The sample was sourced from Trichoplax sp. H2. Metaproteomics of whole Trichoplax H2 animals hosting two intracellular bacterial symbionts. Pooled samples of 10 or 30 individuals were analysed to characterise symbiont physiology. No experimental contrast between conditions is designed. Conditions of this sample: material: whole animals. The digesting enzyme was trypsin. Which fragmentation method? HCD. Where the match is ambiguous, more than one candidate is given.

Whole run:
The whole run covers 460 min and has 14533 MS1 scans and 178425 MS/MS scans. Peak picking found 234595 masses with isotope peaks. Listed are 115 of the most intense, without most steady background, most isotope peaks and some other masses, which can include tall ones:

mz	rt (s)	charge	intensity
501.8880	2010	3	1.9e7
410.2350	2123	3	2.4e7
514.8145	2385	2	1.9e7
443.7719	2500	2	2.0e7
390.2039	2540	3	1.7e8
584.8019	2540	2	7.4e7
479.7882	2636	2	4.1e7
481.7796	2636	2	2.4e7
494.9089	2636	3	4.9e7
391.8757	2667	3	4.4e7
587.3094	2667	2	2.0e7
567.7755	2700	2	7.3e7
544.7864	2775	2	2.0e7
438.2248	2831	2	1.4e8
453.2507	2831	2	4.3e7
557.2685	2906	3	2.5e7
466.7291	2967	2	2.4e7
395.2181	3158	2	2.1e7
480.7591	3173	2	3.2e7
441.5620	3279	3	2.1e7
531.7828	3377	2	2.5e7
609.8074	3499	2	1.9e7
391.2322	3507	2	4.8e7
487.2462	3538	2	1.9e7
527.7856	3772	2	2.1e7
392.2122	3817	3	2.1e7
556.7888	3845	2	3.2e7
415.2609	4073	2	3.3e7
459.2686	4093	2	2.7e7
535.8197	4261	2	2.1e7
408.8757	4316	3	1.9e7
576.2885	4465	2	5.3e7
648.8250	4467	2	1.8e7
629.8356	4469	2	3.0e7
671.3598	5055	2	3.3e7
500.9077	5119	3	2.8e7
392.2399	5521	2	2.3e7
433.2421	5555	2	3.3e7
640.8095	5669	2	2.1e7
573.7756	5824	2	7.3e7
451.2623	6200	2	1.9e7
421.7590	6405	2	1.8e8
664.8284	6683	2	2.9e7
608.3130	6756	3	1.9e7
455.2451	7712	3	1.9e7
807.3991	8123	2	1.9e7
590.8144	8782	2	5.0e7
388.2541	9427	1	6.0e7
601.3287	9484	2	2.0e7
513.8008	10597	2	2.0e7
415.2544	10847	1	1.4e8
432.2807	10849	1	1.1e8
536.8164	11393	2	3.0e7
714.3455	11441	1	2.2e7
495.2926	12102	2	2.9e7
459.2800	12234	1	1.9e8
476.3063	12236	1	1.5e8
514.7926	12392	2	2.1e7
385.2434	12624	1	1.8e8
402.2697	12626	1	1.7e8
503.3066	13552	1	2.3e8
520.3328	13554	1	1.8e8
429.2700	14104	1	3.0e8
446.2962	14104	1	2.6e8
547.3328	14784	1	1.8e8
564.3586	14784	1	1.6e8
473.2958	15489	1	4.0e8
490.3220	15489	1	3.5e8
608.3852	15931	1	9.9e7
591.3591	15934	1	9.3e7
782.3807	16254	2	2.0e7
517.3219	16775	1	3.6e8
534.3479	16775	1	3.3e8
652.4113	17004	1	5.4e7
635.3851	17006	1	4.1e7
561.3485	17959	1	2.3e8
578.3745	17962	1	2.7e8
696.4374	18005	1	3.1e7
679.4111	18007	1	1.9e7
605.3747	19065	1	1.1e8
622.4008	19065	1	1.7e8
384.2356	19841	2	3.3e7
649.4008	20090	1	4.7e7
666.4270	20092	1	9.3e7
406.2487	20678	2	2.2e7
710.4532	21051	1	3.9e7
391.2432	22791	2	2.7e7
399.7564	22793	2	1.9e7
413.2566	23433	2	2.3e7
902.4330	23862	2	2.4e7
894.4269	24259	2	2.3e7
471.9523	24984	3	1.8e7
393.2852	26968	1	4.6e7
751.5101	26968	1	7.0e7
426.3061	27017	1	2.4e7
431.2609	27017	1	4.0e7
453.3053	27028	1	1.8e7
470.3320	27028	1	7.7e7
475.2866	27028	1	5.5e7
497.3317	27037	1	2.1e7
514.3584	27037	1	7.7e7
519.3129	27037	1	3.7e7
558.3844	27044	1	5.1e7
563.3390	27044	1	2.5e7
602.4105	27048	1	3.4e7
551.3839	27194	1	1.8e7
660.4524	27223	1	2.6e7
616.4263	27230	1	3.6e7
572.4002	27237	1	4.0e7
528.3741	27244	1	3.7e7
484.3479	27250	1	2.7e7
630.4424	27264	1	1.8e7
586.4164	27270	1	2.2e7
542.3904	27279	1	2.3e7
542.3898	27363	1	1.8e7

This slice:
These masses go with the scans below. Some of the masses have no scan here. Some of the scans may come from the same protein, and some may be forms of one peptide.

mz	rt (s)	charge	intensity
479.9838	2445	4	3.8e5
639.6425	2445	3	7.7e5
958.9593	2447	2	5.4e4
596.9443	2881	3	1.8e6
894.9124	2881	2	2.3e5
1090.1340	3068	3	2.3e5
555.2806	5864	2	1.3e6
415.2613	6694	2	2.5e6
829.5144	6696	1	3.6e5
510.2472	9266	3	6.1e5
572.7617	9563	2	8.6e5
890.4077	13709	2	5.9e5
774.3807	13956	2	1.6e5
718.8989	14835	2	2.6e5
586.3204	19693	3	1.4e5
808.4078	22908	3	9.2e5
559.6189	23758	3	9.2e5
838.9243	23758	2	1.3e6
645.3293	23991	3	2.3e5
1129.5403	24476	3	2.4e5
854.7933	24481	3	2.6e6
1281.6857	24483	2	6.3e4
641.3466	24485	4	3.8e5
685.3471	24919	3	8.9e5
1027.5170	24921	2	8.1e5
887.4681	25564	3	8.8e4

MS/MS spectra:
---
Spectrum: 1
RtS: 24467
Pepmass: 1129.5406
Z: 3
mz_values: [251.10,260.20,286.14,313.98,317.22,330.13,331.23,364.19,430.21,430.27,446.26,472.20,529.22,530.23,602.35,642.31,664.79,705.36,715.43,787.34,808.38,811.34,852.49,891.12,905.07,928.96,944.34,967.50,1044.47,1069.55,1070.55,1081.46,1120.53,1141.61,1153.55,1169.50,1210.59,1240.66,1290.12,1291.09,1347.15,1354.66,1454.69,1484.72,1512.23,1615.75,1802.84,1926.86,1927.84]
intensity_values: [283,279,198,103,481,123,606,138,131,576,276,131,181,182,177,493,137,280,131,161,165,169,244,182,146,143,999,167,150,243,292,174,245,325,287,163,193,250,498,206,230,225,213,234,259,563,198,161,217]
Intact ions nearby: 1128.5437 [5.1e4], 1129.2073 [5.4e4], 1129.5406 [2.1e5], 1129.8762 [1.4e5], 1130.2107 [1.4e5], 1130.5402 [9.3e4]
Ion assignments: 317.22: y3 +IGK, 602.35: y6 +GID, 715.43: y7 +L, 852.49: y8 +H, 1802.84: y16, 1153.55: y21(2+), 1290.12: y23(2+) +C[Carbamidomethyl]I, 1454.69: y26(2+) +SEI, 251.10: b2 +SY, 364.19: b3 +I, 286.14: int. IGD
Likeliest peptide: SYIGGSEIC[Carbamidomethyl]IGDIFAAC[Carbamidomethyl]EFSQLDHLGIDIGK selected as M+1
Est. probability: 90%

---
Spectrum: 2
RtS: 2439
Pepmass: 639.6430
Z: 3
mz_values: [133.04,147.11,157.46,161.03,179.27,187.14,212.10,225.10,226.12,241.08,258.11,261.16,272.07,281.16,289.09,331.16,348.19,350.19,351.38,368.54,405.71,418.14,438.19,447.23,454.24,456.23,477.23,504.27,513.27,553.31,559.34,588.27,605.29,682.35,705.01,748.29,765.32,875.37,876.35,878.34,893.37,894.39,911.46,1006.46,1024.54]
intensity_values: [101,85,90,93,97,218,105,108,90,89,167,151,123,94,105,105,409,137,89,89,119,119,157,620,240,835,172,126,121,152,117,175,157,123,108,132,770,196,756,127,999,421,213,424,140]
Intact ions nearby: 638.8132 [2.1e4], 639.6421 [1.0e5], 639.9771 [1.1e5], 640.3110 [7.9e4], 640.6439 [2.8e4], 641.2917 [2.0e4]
Ion assignments: 147.11: y1 +K, 261.16: y2 +N, 348.19: y3 +S, 477.23: y4 +E, 605.29: y5 +Q, 765.32: y6 +C[Carbamidomethyl], 893.37: y7 +Q, 1006.46: y8 +I, 454.24: b4, 553.31: b5 +V, 682.35: b6 +E, 405.71: b7(2+) +Q, 911.46: b8 +T, 456.23: b8(2+), 1024.54: b9 +I, 331.16: y3-17, 588.27: y5-17, 748.29: y6-17, 875.37: y7-18, 876.35: y7-17, 438.19: y7-18(2+), 447.23: b8-18(2+), 225.10: int. SH, 258.11: int. EQ, 289.09: int. QC[Carbamidomethyl], 418.14: int. C[Carbamidomethyl]QE, 133.04: imm(C(cam))
Likeliest peptide: KTSHVEQTIQC[Carbamidomethyl]QESNK
Est. probability: 99%

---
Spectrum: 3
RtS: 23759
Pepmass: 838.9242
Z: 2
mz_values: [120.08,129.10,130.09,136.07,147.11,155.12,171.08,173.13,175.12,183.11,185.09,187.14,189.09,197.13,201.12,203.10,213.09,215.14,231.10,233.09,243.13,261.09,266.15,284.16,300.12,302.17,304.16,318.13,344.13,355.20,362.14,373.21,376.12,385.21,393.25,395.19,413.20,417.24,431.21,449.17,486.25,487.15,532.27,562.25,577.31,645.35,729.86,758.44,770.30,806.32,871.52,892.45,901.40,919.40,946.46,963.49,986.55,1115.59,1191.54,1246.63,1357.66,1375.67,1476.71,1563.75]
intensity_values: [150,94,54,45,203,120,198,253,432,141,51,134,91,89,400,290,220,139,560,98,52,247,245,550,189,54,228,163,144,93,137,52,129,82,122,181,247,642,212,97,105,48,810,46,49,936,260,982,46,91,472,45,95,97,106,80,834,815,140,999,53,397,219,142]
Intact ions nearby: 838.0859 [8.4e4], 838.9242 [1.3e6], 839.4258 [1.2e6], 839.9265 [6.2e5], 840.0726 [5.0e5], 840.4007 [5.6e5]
Ion assignments: 147.11: y1 +K, 393.25: y3 +FV, 946.46: y7, 1191.54: y9 +NM, 1375.67: y11 +AL, 1563.75: y13 +TS, 215.14: b2 +LT, 302.17: b3 +S, 373.21: b4 +A, 129.10: y1-18, 130.09: y1-17, 1357.66: y11-18, 197.13: b2-18, 284.16: b3-18, 355.20: b4-18, 187.14: a2, 120.08: imm(F), 136.07: imm(Y)
Likeliest peptide: LTSALNMFENYFVK
Est. probability: 99%

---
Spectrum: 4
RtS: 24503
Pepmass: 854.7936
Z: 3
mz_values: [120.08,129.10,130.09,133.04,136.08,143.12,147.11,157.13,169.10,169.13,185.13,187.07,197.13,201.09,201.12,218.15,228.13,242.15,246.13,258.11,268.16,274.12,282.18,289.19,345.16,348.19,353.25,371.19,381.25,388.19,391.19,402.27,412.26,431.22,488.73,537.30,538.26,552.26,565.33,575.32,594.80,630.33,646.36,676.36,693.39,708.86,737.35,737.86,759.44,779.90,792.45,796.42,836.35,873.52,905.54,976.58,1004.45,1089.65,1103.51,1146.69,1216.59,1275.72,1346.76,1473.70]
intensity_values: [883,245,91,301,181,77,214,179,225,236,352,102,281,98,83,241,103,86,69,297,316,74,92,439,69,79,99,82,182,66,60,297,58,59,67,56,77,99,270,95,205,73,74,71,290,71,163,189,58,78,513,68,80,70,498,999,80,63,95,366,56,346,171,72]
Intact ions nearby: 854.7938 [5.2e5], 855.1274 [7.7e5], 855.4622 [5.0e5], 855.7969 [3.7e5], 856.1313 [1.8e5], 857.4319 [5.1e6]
Ion assignments: 147.11: y1 +K, 218.15: y2 +A, 289.19: y3 +A, 402.27: y4 +L, 565.33: y5 +Y, 693.39: y6 +Q, 792.45: y7 +V, 905.54: y8 +I, 976.58: y9 +A, 1089.65: y10 +I, 1146.69: y11 +G, 1275.72: y12 +E, 1346.76: y13 +A, 197.13: b2 +VP, 268.16: b3 +A, 381.25: b4 +I, 796.42: b8, 1103.51: b10 +FC[Carbamidomethyl], 552.26: b10(2+), 1216.59: b11 +L, 708.86: b13(2+) +AE, 1473.70: b14 +G, 737.35: b14(2+), 129.10: y1-18, 130.09: y1-17, 201.12: y2-17, 676.36: y6-17, 169.13: a2, 353.25: a4, 157.13: int. AI-28, 169.10: int. PA, 185.13: int. AI, 187.07: int. EG, 201.09: int. AE, 228.13: int. VQ, 242.15: int. GIA, 246.13: int. C[Carbamidomethyl]L-28, 258.11: int. AEG, 274.12: int. C[Carbamidomethyl]L, 282.18: int. PAI, 345.16: int. C[Carbamidomethyl]LA, 348.19: int. YLA, 371.19: int. LAEG, 391.19: int. VQY, 412.26: int. AIVQ, 120.08: imm(F), 133.04: imm(C(cam)), 136.08: imm(Y), 737.86: b14(2+) iso1
Likeliest peptide: VPAIKDGDFC[Carbamidomethyl]LAEGIAIVQYLAAK
Est. probability: 99%

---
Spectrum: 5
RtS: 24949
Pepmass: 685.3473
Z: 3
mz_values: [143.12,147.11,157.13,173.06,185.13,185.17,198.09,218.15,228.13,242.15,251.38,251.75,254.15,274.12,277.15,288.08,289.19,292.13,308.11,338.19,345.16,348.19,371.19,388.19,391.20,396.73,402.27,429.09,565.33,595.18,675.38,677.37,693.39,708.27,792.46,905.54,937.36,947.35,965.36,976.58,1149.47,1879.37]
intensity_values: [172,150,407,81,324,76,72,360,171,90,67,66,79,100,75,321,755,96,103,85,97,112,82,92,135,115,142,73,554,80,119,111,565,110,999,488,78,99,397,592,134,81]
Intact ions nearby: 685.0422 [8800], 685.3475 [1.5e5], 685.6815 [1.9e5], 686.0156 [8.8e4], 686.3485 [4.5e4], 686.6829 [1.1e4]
Compared with scan 4, this peptide measures about 508.34 Da lighter. The peaks in common include scan 4's y2, y3, y4, y5, y6, y7, y8 and y9. Shifted by that mass: scan 4's b8 to 288.08 (b3 here), b10 to 595.18 (b5 here), b11 to 708.27 (b6 here), b14 to 965.36 (b9 here).
Ion assignments: 147.11: y1 +K, 218.15: y2 +A, 289.19: y3 +A, 402.27: y4 +L, 565.33: y5 +Y, 693.39: y6 +Q, 792.46: y7 +V, 396.73: y7(2+), 905.54: y8 +I, 976.58: y9 +A, 173.06: b2 +DG, 288.08: b3 +D, 595.18: b5 +FC[Carbamidomethyl], 708.27: b6 +L, 965.36: b9 +AEG, 1149.47: b11 +IA, 947.35: b9-18, 937.36: a9, 157.13: int. LA-28, 185.13: int. LA, 228.13: int. VQ, 242.15: int. GIA, 274.12: int. C[Carbamidomethyl]L, 277.15: int. YL, 292.13: int. QY, 308.11: int. FC[Carbamidomethyl], 345.16: int. C[Carbamidomethyl]LA, 348.19: int. YLA, 371.19: int. LAEG, 391.20: int. VQY
Likeliest peptide: DGDFC[Carbamidomethyl]LAEGIAIVQYLAAK
Est. probability: 99%

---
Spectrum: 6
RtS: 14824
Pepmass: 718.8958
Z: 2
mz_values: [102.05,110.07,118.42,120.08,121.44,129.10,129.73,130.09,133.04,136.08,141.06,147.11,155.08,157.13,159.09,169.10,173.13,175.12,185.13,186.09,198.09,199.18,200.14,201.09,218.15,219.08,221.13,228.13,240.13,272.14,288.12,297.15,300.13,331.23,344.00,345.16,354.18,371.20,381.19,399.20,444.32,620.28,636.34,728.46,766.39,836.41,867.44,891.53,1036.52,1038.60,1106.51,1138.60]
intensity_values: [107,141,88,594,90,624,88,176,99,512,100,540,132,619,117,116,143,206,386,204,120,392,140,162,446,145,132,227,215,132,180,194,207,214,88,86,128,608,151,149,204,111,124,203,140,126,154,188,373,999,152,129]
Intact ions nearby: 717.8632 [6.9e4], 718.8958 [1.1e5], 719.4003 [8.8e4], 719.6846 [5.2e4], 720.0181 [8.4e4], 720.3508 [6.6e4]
Ion assignments: 147.11: y1 +K, 218.15: y2 +A, 331.23: y3 +I, 444.32: y4 +I, 728.46: y7 +NVA, 891.53: y8 +Y, 1038.60: y9 +F, 186.09: b3 +GGA, 300.13: b5 +GG, 399.20: b6 +V, 129.10: y1-18, 130.09: y1-17, 200.14: y2-18, 381.19: b6-18, 272.14: a5, 371.20: a6, 120.08: imm(F), 136.08: imm(Y)
Likeliest peptide: GGAGGVFYNVAIIAK
Est. probability: 99%

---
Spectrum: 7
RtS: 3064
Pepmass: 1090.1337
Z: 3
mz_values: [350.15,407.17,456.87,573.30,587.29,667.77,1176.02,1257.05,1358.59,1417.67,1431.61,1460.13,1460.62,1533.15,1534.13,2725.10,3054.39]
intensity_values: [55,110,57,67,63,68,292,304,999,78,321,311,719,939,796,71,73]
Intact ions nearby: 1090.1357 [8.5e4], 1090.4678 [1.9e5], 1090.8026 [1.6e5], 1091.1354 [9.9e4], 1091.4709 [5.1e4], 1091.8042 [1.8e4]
Ion assignments: none made
Likeliest peptide: unknown

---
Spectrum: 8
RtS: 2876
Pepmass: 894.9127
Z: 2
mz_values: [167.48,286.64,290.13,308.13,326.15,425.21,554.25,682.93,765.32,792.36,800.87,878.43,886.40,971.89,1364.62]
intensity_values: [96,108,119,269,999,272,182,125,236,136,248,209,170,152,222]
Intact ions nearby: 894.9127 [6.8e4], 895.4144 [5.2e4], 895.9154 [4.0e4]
Compared with scan 2, the neutral mass is about 128.10 Da lighter. Recurring here: scan 2's y6. Moved by the same mass: that scan's b4 to 326.15 (b3 here), b5 to 425.21 (b4 here), b6 to 554.25 (b5 here).
Ion assignments: 765.32: y6, 1364.62: y11, 800.87: y13(2+) +HV, 326.15: b3 +TSH, 425.21: b4 +V, 554.25: b5 +E, 792.36: y13-17(2+), 308.13: b3-18, 878.43: b8-18, 886.40: prec-17(2+)
Likeliest peptide: TSHVEQTIQC[Carbamidomethyl]QESNK
Est. probability: 90%

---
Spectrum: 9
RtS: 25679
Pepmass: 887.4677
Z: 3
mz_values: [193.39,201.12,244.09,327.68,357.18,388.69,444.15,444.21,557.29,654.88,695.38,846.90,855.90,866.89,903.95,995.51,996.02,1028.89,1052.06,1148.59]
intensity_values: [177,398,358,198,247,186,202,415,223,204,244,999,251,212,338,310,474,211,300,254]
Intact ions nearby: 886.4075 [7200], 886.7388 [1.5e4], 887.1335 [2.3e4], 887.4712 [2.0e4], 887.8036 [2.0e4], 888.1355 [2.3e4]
Ion assignments: none made
Likeliest peptide: none found

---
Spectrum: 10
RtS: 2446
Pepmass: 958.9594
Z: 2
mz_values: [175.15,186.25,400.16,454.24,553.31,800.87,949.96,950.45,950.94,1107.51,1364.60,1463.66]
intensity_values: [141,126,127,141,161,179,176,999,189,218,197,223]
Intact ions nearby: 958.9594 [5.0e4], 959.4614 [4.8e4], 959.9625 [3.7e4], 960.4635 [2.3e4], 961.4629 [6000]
Against scan 8, the neutral mass is about 128.09 Da heavier. Recurring here: scan 8's y11 and y13(2+). Moved by the same mass: that scan's b3 to 454.24 (b4 here), b4 to 553.31 (b5 here).
Ion assignments: 1107.51: y9, 1364.60: y11 +EQ, 1463.66: y12 +V, 800.87: y13(2+) +H, 454.24: b4, 553.31: b5 +V, 949.96: prec-18(2+), 950.45: prec-17(2+)
Likeliest peptide: KTSHVEQTIQC[Carbamidomethyl]QESNK
Est. probability: 90%

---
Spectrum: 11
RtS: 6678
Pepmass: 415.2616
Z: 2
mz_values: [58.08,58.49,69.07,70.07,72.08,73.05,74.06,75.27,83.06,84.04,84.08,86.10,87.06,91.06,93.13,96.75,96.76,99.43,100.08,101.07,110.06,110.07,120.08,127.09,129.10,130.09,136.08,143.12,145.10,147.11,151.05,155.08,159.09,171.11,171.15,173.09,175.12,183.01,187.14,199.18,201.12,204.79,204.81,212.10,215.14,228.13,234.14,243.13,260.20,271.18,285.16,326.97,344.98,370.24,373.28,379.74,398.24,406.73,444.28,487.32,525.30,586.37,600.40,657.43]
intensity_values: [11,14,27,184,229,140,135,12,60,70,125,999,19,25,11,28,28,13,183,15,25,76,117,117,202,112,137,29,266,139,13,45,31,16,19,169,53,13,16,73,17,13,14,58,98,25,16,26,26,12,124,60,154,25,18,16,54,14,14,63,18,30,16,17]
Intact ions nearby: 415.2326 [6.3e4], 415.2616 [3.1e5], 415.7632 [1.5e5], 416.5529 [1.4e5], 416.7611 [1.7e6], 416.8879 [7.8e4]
Ion assignments: 147.11: y1 +K, 260.20: y2 +I, 373.28: y3 +I, 487.32: y4 +N, 657.43: y6 +GI, 379.74: y7(2+) +T, 173.09: b2 +AT, 129.10: y1-18, 130.09: y1-17, 155.08: b2-18, 212.10: b3-18, 145.10: a2, 285.16: int. GIN, 398.24: int. GINI, 74.06: imm(T), 84.08: imm(K-17), 86.10: imm(L/I), 87.06: imm(N)
Likeliest peptide: ATGINIIK
Est. probability: 98%

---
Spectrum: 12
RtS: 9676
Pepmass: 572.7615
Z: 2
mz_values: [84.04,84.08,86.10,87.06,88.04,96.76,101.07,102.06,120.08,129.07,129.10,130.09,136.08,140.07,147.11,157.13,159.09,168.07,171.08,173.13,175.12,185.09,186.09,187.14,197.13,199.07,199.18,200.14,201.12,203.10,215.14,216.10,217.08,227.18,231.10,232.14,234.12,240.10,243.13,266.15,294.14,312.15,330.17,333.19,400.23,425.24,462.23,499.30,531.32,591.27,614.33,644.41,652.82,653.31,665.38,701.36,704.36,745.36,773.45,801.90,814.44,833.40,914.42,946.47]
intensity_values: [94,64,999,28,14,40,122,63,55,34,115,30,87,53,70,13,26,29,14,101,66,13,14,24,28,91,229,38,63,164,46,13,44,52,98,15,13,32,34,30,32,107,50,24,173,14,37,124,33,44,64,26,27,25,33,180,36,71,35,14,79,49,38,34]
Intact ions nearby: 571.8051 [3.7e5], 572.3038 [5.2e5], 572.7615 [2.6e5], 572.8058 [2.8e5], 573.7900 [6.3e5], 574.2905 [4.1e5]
Ion assignments: 147.11: y1 +K, 653.31: y5, 914.42: y7 +NF, 231.10: b2 +TE, 129.10: y1-18, 130.09: y1-17, 203.10: a2, 84.04: imm(E-18), 84.08: imm(K-17), 86.10: imm(L/I), 87.06: imm(N), 88.04: imm(D), 102.06: imm(E), 120.08: imm(F), 136.08: imm(Y)
Likeliest peptide: TENFDDYLK
Est. probability: 90%
Likely interfering peptide: ESLLSDVPAGR (2+, m/z 572.30): 175.12: y1, 217.08: b2, 232.14: y2, 330.17: b3, 400.23: y4, 499.30: y5, 614.33: y6, 701.36: y7, 814.44: y8

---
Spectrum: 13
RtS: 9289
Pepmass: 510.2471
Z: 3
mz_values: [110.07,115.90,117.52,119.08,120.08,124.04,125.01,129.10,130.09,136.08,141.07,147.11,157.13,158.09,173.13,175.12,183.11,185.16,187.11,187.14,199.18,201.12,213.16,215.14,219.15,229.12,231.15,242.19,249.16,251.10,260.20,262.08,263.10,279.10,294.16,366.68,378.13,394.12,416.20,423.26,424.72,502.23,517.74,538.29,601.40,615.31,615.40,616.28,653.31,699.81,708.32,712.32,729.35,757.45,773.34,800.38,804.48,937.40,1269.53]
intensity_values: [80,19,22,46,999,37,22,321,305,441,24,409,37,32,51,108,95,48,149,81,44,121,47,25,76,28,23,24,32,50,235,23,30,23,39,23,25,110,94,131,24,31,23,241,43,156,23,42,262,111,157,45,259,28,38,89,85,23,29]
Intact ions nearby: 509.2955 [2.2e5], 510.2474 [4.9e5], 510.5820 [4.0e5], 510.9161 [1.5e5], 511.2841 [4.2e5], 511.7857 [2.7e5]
Against scan 12, the neutral mass is about 384.21 Da heavier. Shared peaks include scan 12's y1 and y5. Moved by the same mass: scan 12's b2 to 615.31 (b5 here).
Ion assignments: 147.11: y1 +K, 260.20: y2 +L, 423.26: y3 +Y, 538.29: y4 +D, 653.31: y5 +D, 800.38: y6 +F, 708.32: y11(2+), 229.12: b2 +LD, 615.31: b5 +RTE, 729.35: b6 +N, 1269.53: b10, 129.10: y1-18, 130.09: y1-17, 242.19: y2-18, 699.81: y11-17(2+), 712.32: b6-17, 201.12: a2, 251.10: int. DY-28, 263.10: int. FD, 279.10: int. DY, 378.13: int. FDD, 394.12: int. DDY, 120.08: imm(F), 136.08: imm(Y)
Likeliest peptide: LDRTENFDDYLK
Est. probability: 99%

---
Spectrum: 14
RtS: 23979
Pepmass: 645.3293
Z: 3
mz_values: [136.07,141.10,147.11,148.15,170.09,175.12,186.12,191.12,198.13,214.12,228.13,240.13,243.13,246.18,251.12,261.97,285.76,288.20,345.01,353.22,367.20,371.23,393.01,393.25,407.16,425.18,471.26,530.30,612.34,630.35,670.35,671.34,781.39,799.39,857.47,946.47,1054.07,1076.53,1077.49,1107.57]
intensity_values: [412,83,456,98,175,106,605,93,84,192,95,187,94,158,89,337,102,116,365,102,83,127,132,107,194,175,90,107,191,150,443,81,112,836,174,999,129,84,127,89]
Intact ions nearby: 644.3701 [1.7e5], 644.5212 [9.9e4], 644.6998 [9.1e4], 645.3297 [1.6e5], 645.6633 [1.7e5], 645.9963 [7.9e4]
Compared with scan 3, the neutral mass is about 257.13 Da heavier. Recurring here: that scan's y1, y3 and y7. Moved by the same mass: scan 3's b4 to 630.35 (b6 here).
Ion assignments: 147.11: y1 +K, 246.18: y2 +V, 393.25: y3 +F, 670.35: y5 +NY, 799.39: y6 +E, 946.47: y7 +F, 1077.49: y8 +M, 371.23: b3 +EKL, 630.35: b6 +TSA, 857.47: b8 +LN, 781.39: y6-18, 240.13: b2-18, 353.22: b3-18, 612.34: b6-18, 228.13: int. LN, 407.16: int. ENY, 425.18: int. NYF, 136.07: imm(Y)
Likeliest peptide: EKLTSALNMFENYFVK
Est. probability: 99%

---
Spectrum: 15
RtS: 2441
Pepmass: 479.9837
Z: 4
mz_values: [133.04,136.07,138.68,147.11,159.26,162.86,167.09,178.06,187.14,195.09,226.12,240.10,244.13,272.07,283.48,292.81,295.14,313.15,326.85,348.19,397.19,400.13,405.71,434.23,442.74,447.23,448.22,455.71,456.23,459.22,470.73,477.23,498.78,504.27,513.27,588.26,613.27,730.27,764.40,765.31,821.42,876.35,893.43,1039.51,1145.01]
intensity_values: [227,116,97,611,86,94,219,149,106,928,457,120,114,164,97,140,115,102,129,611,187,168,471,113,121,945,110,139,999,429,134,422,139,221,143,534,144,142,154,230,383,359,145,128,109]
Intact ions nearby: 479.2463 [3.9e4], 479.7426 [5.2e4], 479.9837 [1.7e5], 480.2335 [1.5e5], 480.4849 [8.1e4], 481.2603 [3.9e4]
Same neutral mass as scan 2, in a different charge state and at about the same time. Shared peaks include scan 2's b7(2+), b8(2+), y1, y3, y4 and y6.
Ion assignments: 147.11: y1 +K, 348.19: y3 +SN, 477.23: y4 +E, 765.31: y6 +C[Carbamidomethyl]Q, 405.71: b7(2+), 456.23: b8(2+) +T, 244.13: y2-17, 459.22: y4-18, 588.26: y5-17, 876.35: y7-17, 397.19: b7-17(2+), 447.23: b8-18(2+), 133.04: imm(C(cam))
Likeliest peptide: KTSHVEQTIQC[Carbamidomethyl]QESNK
Est. probability: 90%

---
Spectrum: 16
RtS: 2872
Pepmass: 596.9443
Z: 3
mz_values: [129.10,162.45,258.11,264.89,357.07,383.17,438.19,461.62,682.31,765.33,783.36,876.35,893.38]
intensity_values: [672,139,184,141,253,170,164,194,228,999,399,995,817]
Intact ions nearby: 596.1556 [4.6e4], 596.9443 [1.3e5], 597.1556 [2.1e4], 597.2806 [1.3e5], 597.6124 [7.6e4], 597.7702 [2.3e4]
Compared with scan 2, the neutral mass is about 128.10 Da lighter. The peaks in common include scan 2's y6 and y7. Moved by the same mass: scan 2's b8 to 783.36 (b7 here).
Ion assignments: 765.33: y6, 893.38: y7 +Q, 682.31: b6, 783.36: b7 +T, 129.10: y1-18, 876.35: y7-17, 438.19: y7-18(2+), 383.17: b7-18(2+), 258.11: int. EQ
Likeliest peptide: TSHVEQTIQC[Carbamidomethyl]QESNK
Est. probability: 90%

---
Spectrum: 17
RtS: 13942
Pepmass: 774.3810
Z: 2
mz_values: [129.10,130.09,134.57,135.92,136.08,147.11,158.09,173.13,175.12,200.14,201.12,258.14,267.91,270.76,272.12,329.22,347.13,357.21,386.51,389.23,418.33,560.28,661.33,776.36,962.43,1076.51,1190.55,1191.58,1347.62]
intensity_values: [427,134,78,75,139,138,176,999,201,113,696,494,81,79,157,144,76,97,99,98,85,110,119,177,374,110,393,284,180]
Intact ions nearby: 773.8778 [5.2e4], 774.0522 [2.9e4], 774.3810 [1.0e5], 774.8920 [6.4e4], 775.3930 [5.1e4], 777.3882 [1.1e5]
Ion assignments: 175.12: y1 +R, 560.28: y5, 661.33: y6 +T, 776.36: y7 +D, 962.43: y8 +W, 1190.55: y10 +DI, 201.12: b2 +SI, 258.14: b3 +G, 357.21: b4 +V, 158.09: y1-17, 173.13: a2, 329.22: a4, 272.12: int. GVD
Likeliest peptide: SIGVDIWDTAGQER selected as M+1
Est. probability: 99%

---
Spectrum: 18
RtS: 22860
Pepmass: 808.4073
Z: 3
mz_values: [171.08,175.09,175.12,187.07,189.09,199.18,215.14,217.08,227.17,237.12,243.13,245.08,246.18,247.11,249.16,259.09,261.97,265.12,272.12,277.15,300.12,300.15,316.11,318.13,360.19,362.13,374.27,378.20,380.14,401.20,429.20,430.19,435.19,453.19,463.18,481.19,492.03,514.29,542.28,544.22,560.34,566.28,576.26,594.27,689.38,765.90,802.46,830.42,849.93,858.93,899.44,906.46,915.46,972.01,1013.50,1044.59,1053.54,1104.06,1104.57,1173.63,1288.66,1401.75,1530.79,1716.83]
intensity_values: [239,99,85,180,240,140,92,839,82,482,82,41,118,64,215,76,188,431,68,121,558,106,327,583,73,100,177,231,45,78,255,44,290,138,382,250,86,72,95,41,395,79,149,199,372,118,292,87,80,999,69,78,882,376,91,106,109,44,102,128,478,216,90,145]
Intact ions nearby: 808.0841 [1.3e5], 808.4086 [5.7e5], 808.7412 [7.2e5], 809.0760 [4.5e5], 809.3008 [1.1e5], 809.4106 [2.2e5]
Ion assignments: 246.18: y2 +VK, 374.27: y3 +K, 560.34: y5 +GE, 689.38: y6 +E, 802.46: y7 +L, 1044.59: y9 +EL, 1173.63: y10 +E, 1288.66: y11 +D, 1401.75: y12 +I, 1530.79: y13 +E, 765.90: y13(2+), 830.42: y14(2+) +E, 1716.83: y15 +G, 858.93: y15(2+), 915.46: y16(2+) +L, 972.01: y17(2+) +I, 1053.54: y18(2+) +Y, 1104.06: y19(2+) +T, 217.08: b2 +TD, 318.13: b3 +T, 481.19: b4 +Y, 594.27: b5 +I, 514.29: y9-17(2+), 849.93: y15-18(2+), 906.46: y16-18(2+), 300.12: b3-18, 463.18: b4-18, 576.26: b5-18, 189.09: a2, 453.19: a4, 566.28: a5, 187.07: int. GE, 199.18: int. IL-28, 215.14: int. EI-28, 227.17: int. IL, 237.12: int. TY-28, 243.13: int. EI, 245.08: int. DE, 247.11: int. TY-18, 249.16: int. YI-28, 259.09: int. EE, 265.12: int. TY, 277.15: int. YI, 300.15: int. LGE, 316.11: int. GEE, 360.19: int. TYI-18, 362.13: int. DTY-18, 378.20: int. TYI, 380.14: int. DTY, 429.20: int. LGEE, 1104.57: y19(2+) iso1
Likeliest peptide: TDTYILGEEIDEELLEGEKVK
Est. probability: 99%

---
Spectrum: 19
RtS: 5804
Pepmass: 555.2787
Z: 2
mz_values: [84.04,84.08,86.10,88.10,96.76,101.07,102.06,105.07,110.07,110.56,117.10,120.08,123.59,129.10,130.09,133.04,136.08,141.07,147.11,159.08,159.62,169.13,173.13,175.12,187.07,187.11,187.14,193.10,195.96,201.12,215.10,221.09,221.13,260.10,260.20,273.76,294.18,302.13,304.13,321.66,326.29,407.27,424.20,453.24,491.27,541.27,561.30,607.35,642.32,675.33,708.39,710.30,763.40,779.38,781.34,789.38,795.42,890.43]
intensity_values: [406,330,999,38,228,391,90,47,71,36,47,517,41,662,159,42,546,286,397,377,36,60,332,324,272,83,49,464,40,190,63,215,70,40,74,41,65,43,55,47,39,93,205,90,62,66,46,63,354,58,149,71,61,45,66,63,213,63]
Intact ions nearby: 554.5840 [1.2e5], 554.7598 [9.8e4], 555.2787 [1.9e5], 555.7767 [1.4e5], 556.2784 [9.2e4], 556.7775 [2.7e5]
Ion assignments: 147.11: y1 +K, 260.20: y2 +L, 407.27: y3 +F, 607.35: y5 +EA, 708.39: y6 +T, 795.42: y7 +S, 187.07: b2 +GE, 129.10: y1-18, 130.09: y1-17, 453.24: y8-18(2+), 159.08: a2, 302.13: int. TEA, 84.04: imm(E-18), 84.08: imm(K-17), 86.10: imm(L/I), 101.07: imm(Q), 102.06: imm(E), 120.08: imm(F)
Likeliest peptide: GEQSTEAFLK
Est. probability: 99%

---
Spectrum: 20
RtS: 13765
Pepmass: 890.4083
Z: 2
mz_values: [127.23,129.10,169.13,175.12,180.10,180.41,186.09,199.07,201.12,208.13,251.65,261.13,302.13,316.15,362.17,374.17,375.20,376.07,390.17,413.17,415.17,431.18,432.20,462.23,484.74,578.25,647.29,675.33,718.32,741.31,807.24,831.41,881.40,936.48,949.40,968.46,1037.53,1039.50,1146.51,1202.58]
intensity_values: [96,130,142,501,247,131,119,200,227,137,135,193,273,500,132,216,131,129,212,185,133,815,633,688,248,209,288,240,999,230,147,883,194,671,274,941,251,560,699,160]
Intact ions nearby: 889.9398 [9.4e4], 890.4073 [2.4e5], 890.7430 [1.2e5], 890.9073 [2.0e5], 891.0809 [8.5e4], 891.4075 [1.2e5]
Ion assignments: 175.12: y1 +R, 432.20: y3 +PC[Carbamidomethyl], 647.29: y5 +SQ, 718.32: y6 +A, 831.41: y7 +L, 968.46: y8 +H, 484.74: y8(2+), 1039.50: y9 +A, 1202.58: y10 +Y, 675.33: y11(2+) +F, 316.15: b3 +[Acetyl]-SSV, 431.18: b4 +D, 578.25: b5 +F, 741.31: b6 +Y, 949.40: b8 +AH, 415.17: y3-17, 199.07: b2-18, 413.17: b4-18, 881.40: prec-18(2+), 302.13: int. SVD, 362.17: int. VDF
Likeliest peptide: [Acetyl]-SSVDFYAHLASQPC[Carbamidomethyl]R
Est. probability: 99%

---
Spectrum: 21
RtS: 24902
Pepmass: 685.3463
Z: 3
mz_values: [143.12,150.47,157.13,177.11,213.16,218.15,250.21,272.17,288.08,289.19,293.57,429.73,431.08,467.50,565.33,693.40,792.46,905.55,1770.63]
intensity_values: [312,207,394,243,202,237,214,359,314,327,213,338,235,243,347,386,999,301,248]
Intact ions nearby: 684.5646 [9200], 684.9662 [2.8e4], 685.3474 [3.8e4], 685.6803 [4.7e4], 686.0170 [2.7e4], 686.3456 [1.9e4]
The same precursor as scan 5. The peaks in common include scan 5's b3, y2, y3, y5, y6, y7 and y8.
Ion assignments: 218.15: y2 +AK, 289.19: y3 +A, 565.33: y5 +YL, 693.40: y6 +Q, 792.46: y7 +V, 905.55: y8 +I, 288.08: b3 +DGD
Likeliest peptide: DGDFC[Carbamidomethyl]LAEGIAIVQYLAAK
Est. probability: 90%

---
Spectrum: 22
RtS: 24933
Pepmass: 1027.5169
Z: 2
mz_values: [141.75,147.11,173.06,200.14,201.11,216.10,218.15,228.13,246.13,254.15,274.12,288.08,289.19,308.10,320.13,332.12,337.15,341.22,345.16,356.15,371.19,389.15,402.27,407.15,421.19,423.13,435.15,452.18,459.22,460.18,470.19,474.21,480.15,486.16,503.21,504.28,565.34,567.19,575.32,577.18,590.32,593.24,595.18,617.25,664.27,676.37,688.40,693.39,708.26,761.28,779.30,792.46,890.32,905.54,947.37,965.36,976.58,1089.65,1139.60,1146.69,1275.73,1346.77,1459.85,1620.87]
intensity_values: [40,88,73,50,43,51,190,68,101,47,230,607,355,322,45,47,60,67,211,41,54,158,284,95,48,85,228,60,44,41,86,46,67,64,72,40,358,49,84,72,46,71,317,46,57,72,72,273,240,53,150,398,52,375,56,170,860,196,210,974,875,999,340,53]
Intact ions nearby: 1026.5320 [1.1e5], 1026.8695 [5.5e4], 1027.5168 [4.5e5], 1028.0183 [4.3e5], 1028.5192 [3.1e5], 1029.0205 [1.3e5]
The same neutral mass as scan 5, at another charge and at about the same time. Shared peaks include that scan's y2, y3, y4, y5, y6, y7, y8 and y9.
Ion assignments: 147.11: y1 +K, 218.15: y2 +A, 289.19: y3 +A, 402.27: y4 +L, 565.34: y5 +Y, 693.39: y6 +Q, 792.46: y7 +V, 905.54: y8 +I, 976.58: y9 +A, 1089.65: y10 +I, 1146.69: y11 +G, 1275.73: y12 +E, 1346.77: y13 +A, 1459.85: y14 +L, 173.06: b2 +DG, 288.08: b3 +D, 435.15: b4 +F, 595.18: b5 +C[Carbamidomethyl], 708.26: b6 +L, 779.30: b7 +A, 965.36: b9 +EG, 200.14: y2-18, 676.37: y6-17, 577.18: b5-18, 761.28: b7-18, 407.15: a4, 567.19: a5, 228.13: int. VQ, 246.13: int. C[Carbamidomethyl]L-28, 274.12: int. C[Carbamidomethyl]L, 308.10: int. FC[Carbamidomethyl], 320.13: int. GDF, 341.22: int. IVQ, 345.16: int. C[Carbamidomethyl]LA, 371.19: int. LAEG, 421.19: int. FC[Carbamidomethyl]L, 423.13: int. DFC[Carbamidomethyl], 480.15: int. GDFC[Carbamidomethyl], 504.28: int. IVQY
Likeliest peptide: DGDFC[Carbamidomethyl]LAEGIAIVQYLAAK
Est. probability: 99%

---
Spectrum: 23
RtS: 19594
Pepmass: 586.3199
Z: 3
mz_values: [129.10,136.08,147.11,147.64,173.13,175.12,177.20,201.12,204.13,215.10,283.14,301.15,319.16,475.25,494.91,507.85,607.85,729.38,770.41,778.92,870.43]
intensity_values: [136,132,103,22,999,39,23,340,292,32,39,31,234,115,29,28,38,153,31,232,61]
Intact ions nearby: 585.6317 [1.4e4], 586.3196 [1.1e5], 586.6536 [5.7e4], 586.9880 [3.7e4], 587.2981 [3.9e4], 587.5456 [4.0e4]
Ion assignments: none made
Likeliest peptide: not identified

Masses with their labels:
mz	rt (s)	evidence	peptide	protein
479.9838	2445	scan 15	KTSHVEQTIQC[Carbamidomethyl]QESNK	Lipocalin/cytosolic fatty-acid binding domain-containing protein (B3S4H3)
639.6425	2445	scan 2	KTSHVEQTIQC[Carbamidomethyl]QESNK	Lipocalin/cytosolic fatty-acid binding domain-containing protein (B3S4H3)
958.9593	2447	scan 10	KTSHVEQTIQC[Carbamidomethyl]QESNK	Lipocalin/cytosolic fatty-acid binding domain-containing protein (B3S4H3)
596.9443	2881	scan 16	TSHVEQTIQC[Carbamidomethyl]QESNK	Lipocalin/cytosolic fatty-acid binding domain-containing protein (B3S4H3)
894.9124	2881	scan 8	TSHVEQTIQC[Carbamidomethyl]QESNK	Lipocalin/cytosolic fatty-acid binding domain-containing protein (B3S4H3)
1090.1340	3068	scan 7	unassigned	-
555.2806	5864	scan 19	GEQSTEAFLK	glutathione transferase (B3S557)
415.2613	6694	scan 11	ATGINIIK	Lipocalin/cytosolic fatty-acid binding domain-containing protein (B3S4H3)
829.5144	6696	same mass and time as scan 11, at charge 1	ATGINIIK	Lipocalin/cytosolic fatty-acid binding domain-containing protein (B3S4H3)
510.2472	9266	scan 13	LDRTENFDDYLK	Lipocalin/cytosolic fatty-acid binding domain-containing protein (B3S4H3)
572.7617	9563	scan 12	TENFDDYLK	Lipocalin/cytosolic fatty-acid binding domain-containing protein (B3S4H3)
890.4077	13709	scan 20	[Acetyl]-SSVDFYAHLASQPC[Carbamidomethyl]R	glutathione transferase (B3S557)
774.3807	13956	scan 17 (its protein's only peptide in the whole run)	SIGVDIWDTAGQER selected as M+1	Rab-like protein 2A (B3RSH6) (rests on one peptide)
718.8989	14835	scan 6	GGAGGVFYNVAIIAK	glutathione transferase (B3S557)
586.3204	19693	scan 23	unassigned	-
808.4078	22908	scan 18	TDTYILGEEIDEELLEGEKVK	Lipocalin/cytosolic fatty-acid binding domain-containing protein (B3S4H3)
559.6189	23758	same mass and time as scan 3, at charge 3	LTSALNMFENYFVK	glutathione transferase (B3S557)
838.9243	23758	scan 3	LTSALNMFENYFVK	glutathione transferase (B3S557)
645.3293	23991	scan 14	EKLTSALNMFENYFVK	glutathione transferase (B3S557)
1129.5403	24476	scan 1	SYIGGSEIC[Carbamidomethyl]IGDIFAAC[Carbamidomethyl]EFSQLDHLGIDIGK selected as M+1	glutathione transferase (B3S557)
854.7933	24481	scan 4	VPAIKDGDFC[Carbamidomethyl]LAEGIAIVQYLAAK	glutathione transferase (B3S557)
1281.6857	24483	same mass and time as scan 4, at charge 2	VPAIKDGDFC[Carbamidomethyl]LAEGIAIVQYLAAK	glutathione transferase (B3S557)
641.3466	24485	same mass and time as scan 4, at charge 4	VPAIKDGDFC[Carbamidomethyl]LAEGIAIVQYLAAK	glutathione transferase (B3S557)
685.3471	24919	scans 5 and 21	DGDFC[Carbamidomethyl]LAEGIAIVQYLAAK	glutathione transferase (B3S557)
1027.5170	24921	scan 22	DGDFC[Carbamidomethyl]LAEGIAIVQYLAAK	glutathione transferase (B3S557)
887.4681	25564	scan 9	unassigned	-

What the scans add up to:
- Scans 1, 3, 4, 5, 6, 14, 19, 20, 21 and 22: 8 peptides of glutathione transferase (TRIADDRAFT_59204, B3S557, Trichoplax adhaerens). These scans cover residues 2-16, 39-48, 55-78, 109-123, 139-154 and 157-187 of its 229 residues.
- Scans 2, 8, 10, 11, 12, 13, 15, 16 and 18: 6 peptides of Lipocalin/cytosolic fatty-acid binding domain-containing protein (TRIADDRAFT_59085, B3S4H3, Trichoplax adhaerens). These scans cover residues 16-35, 41-56 and 69-89 of its 163 residues.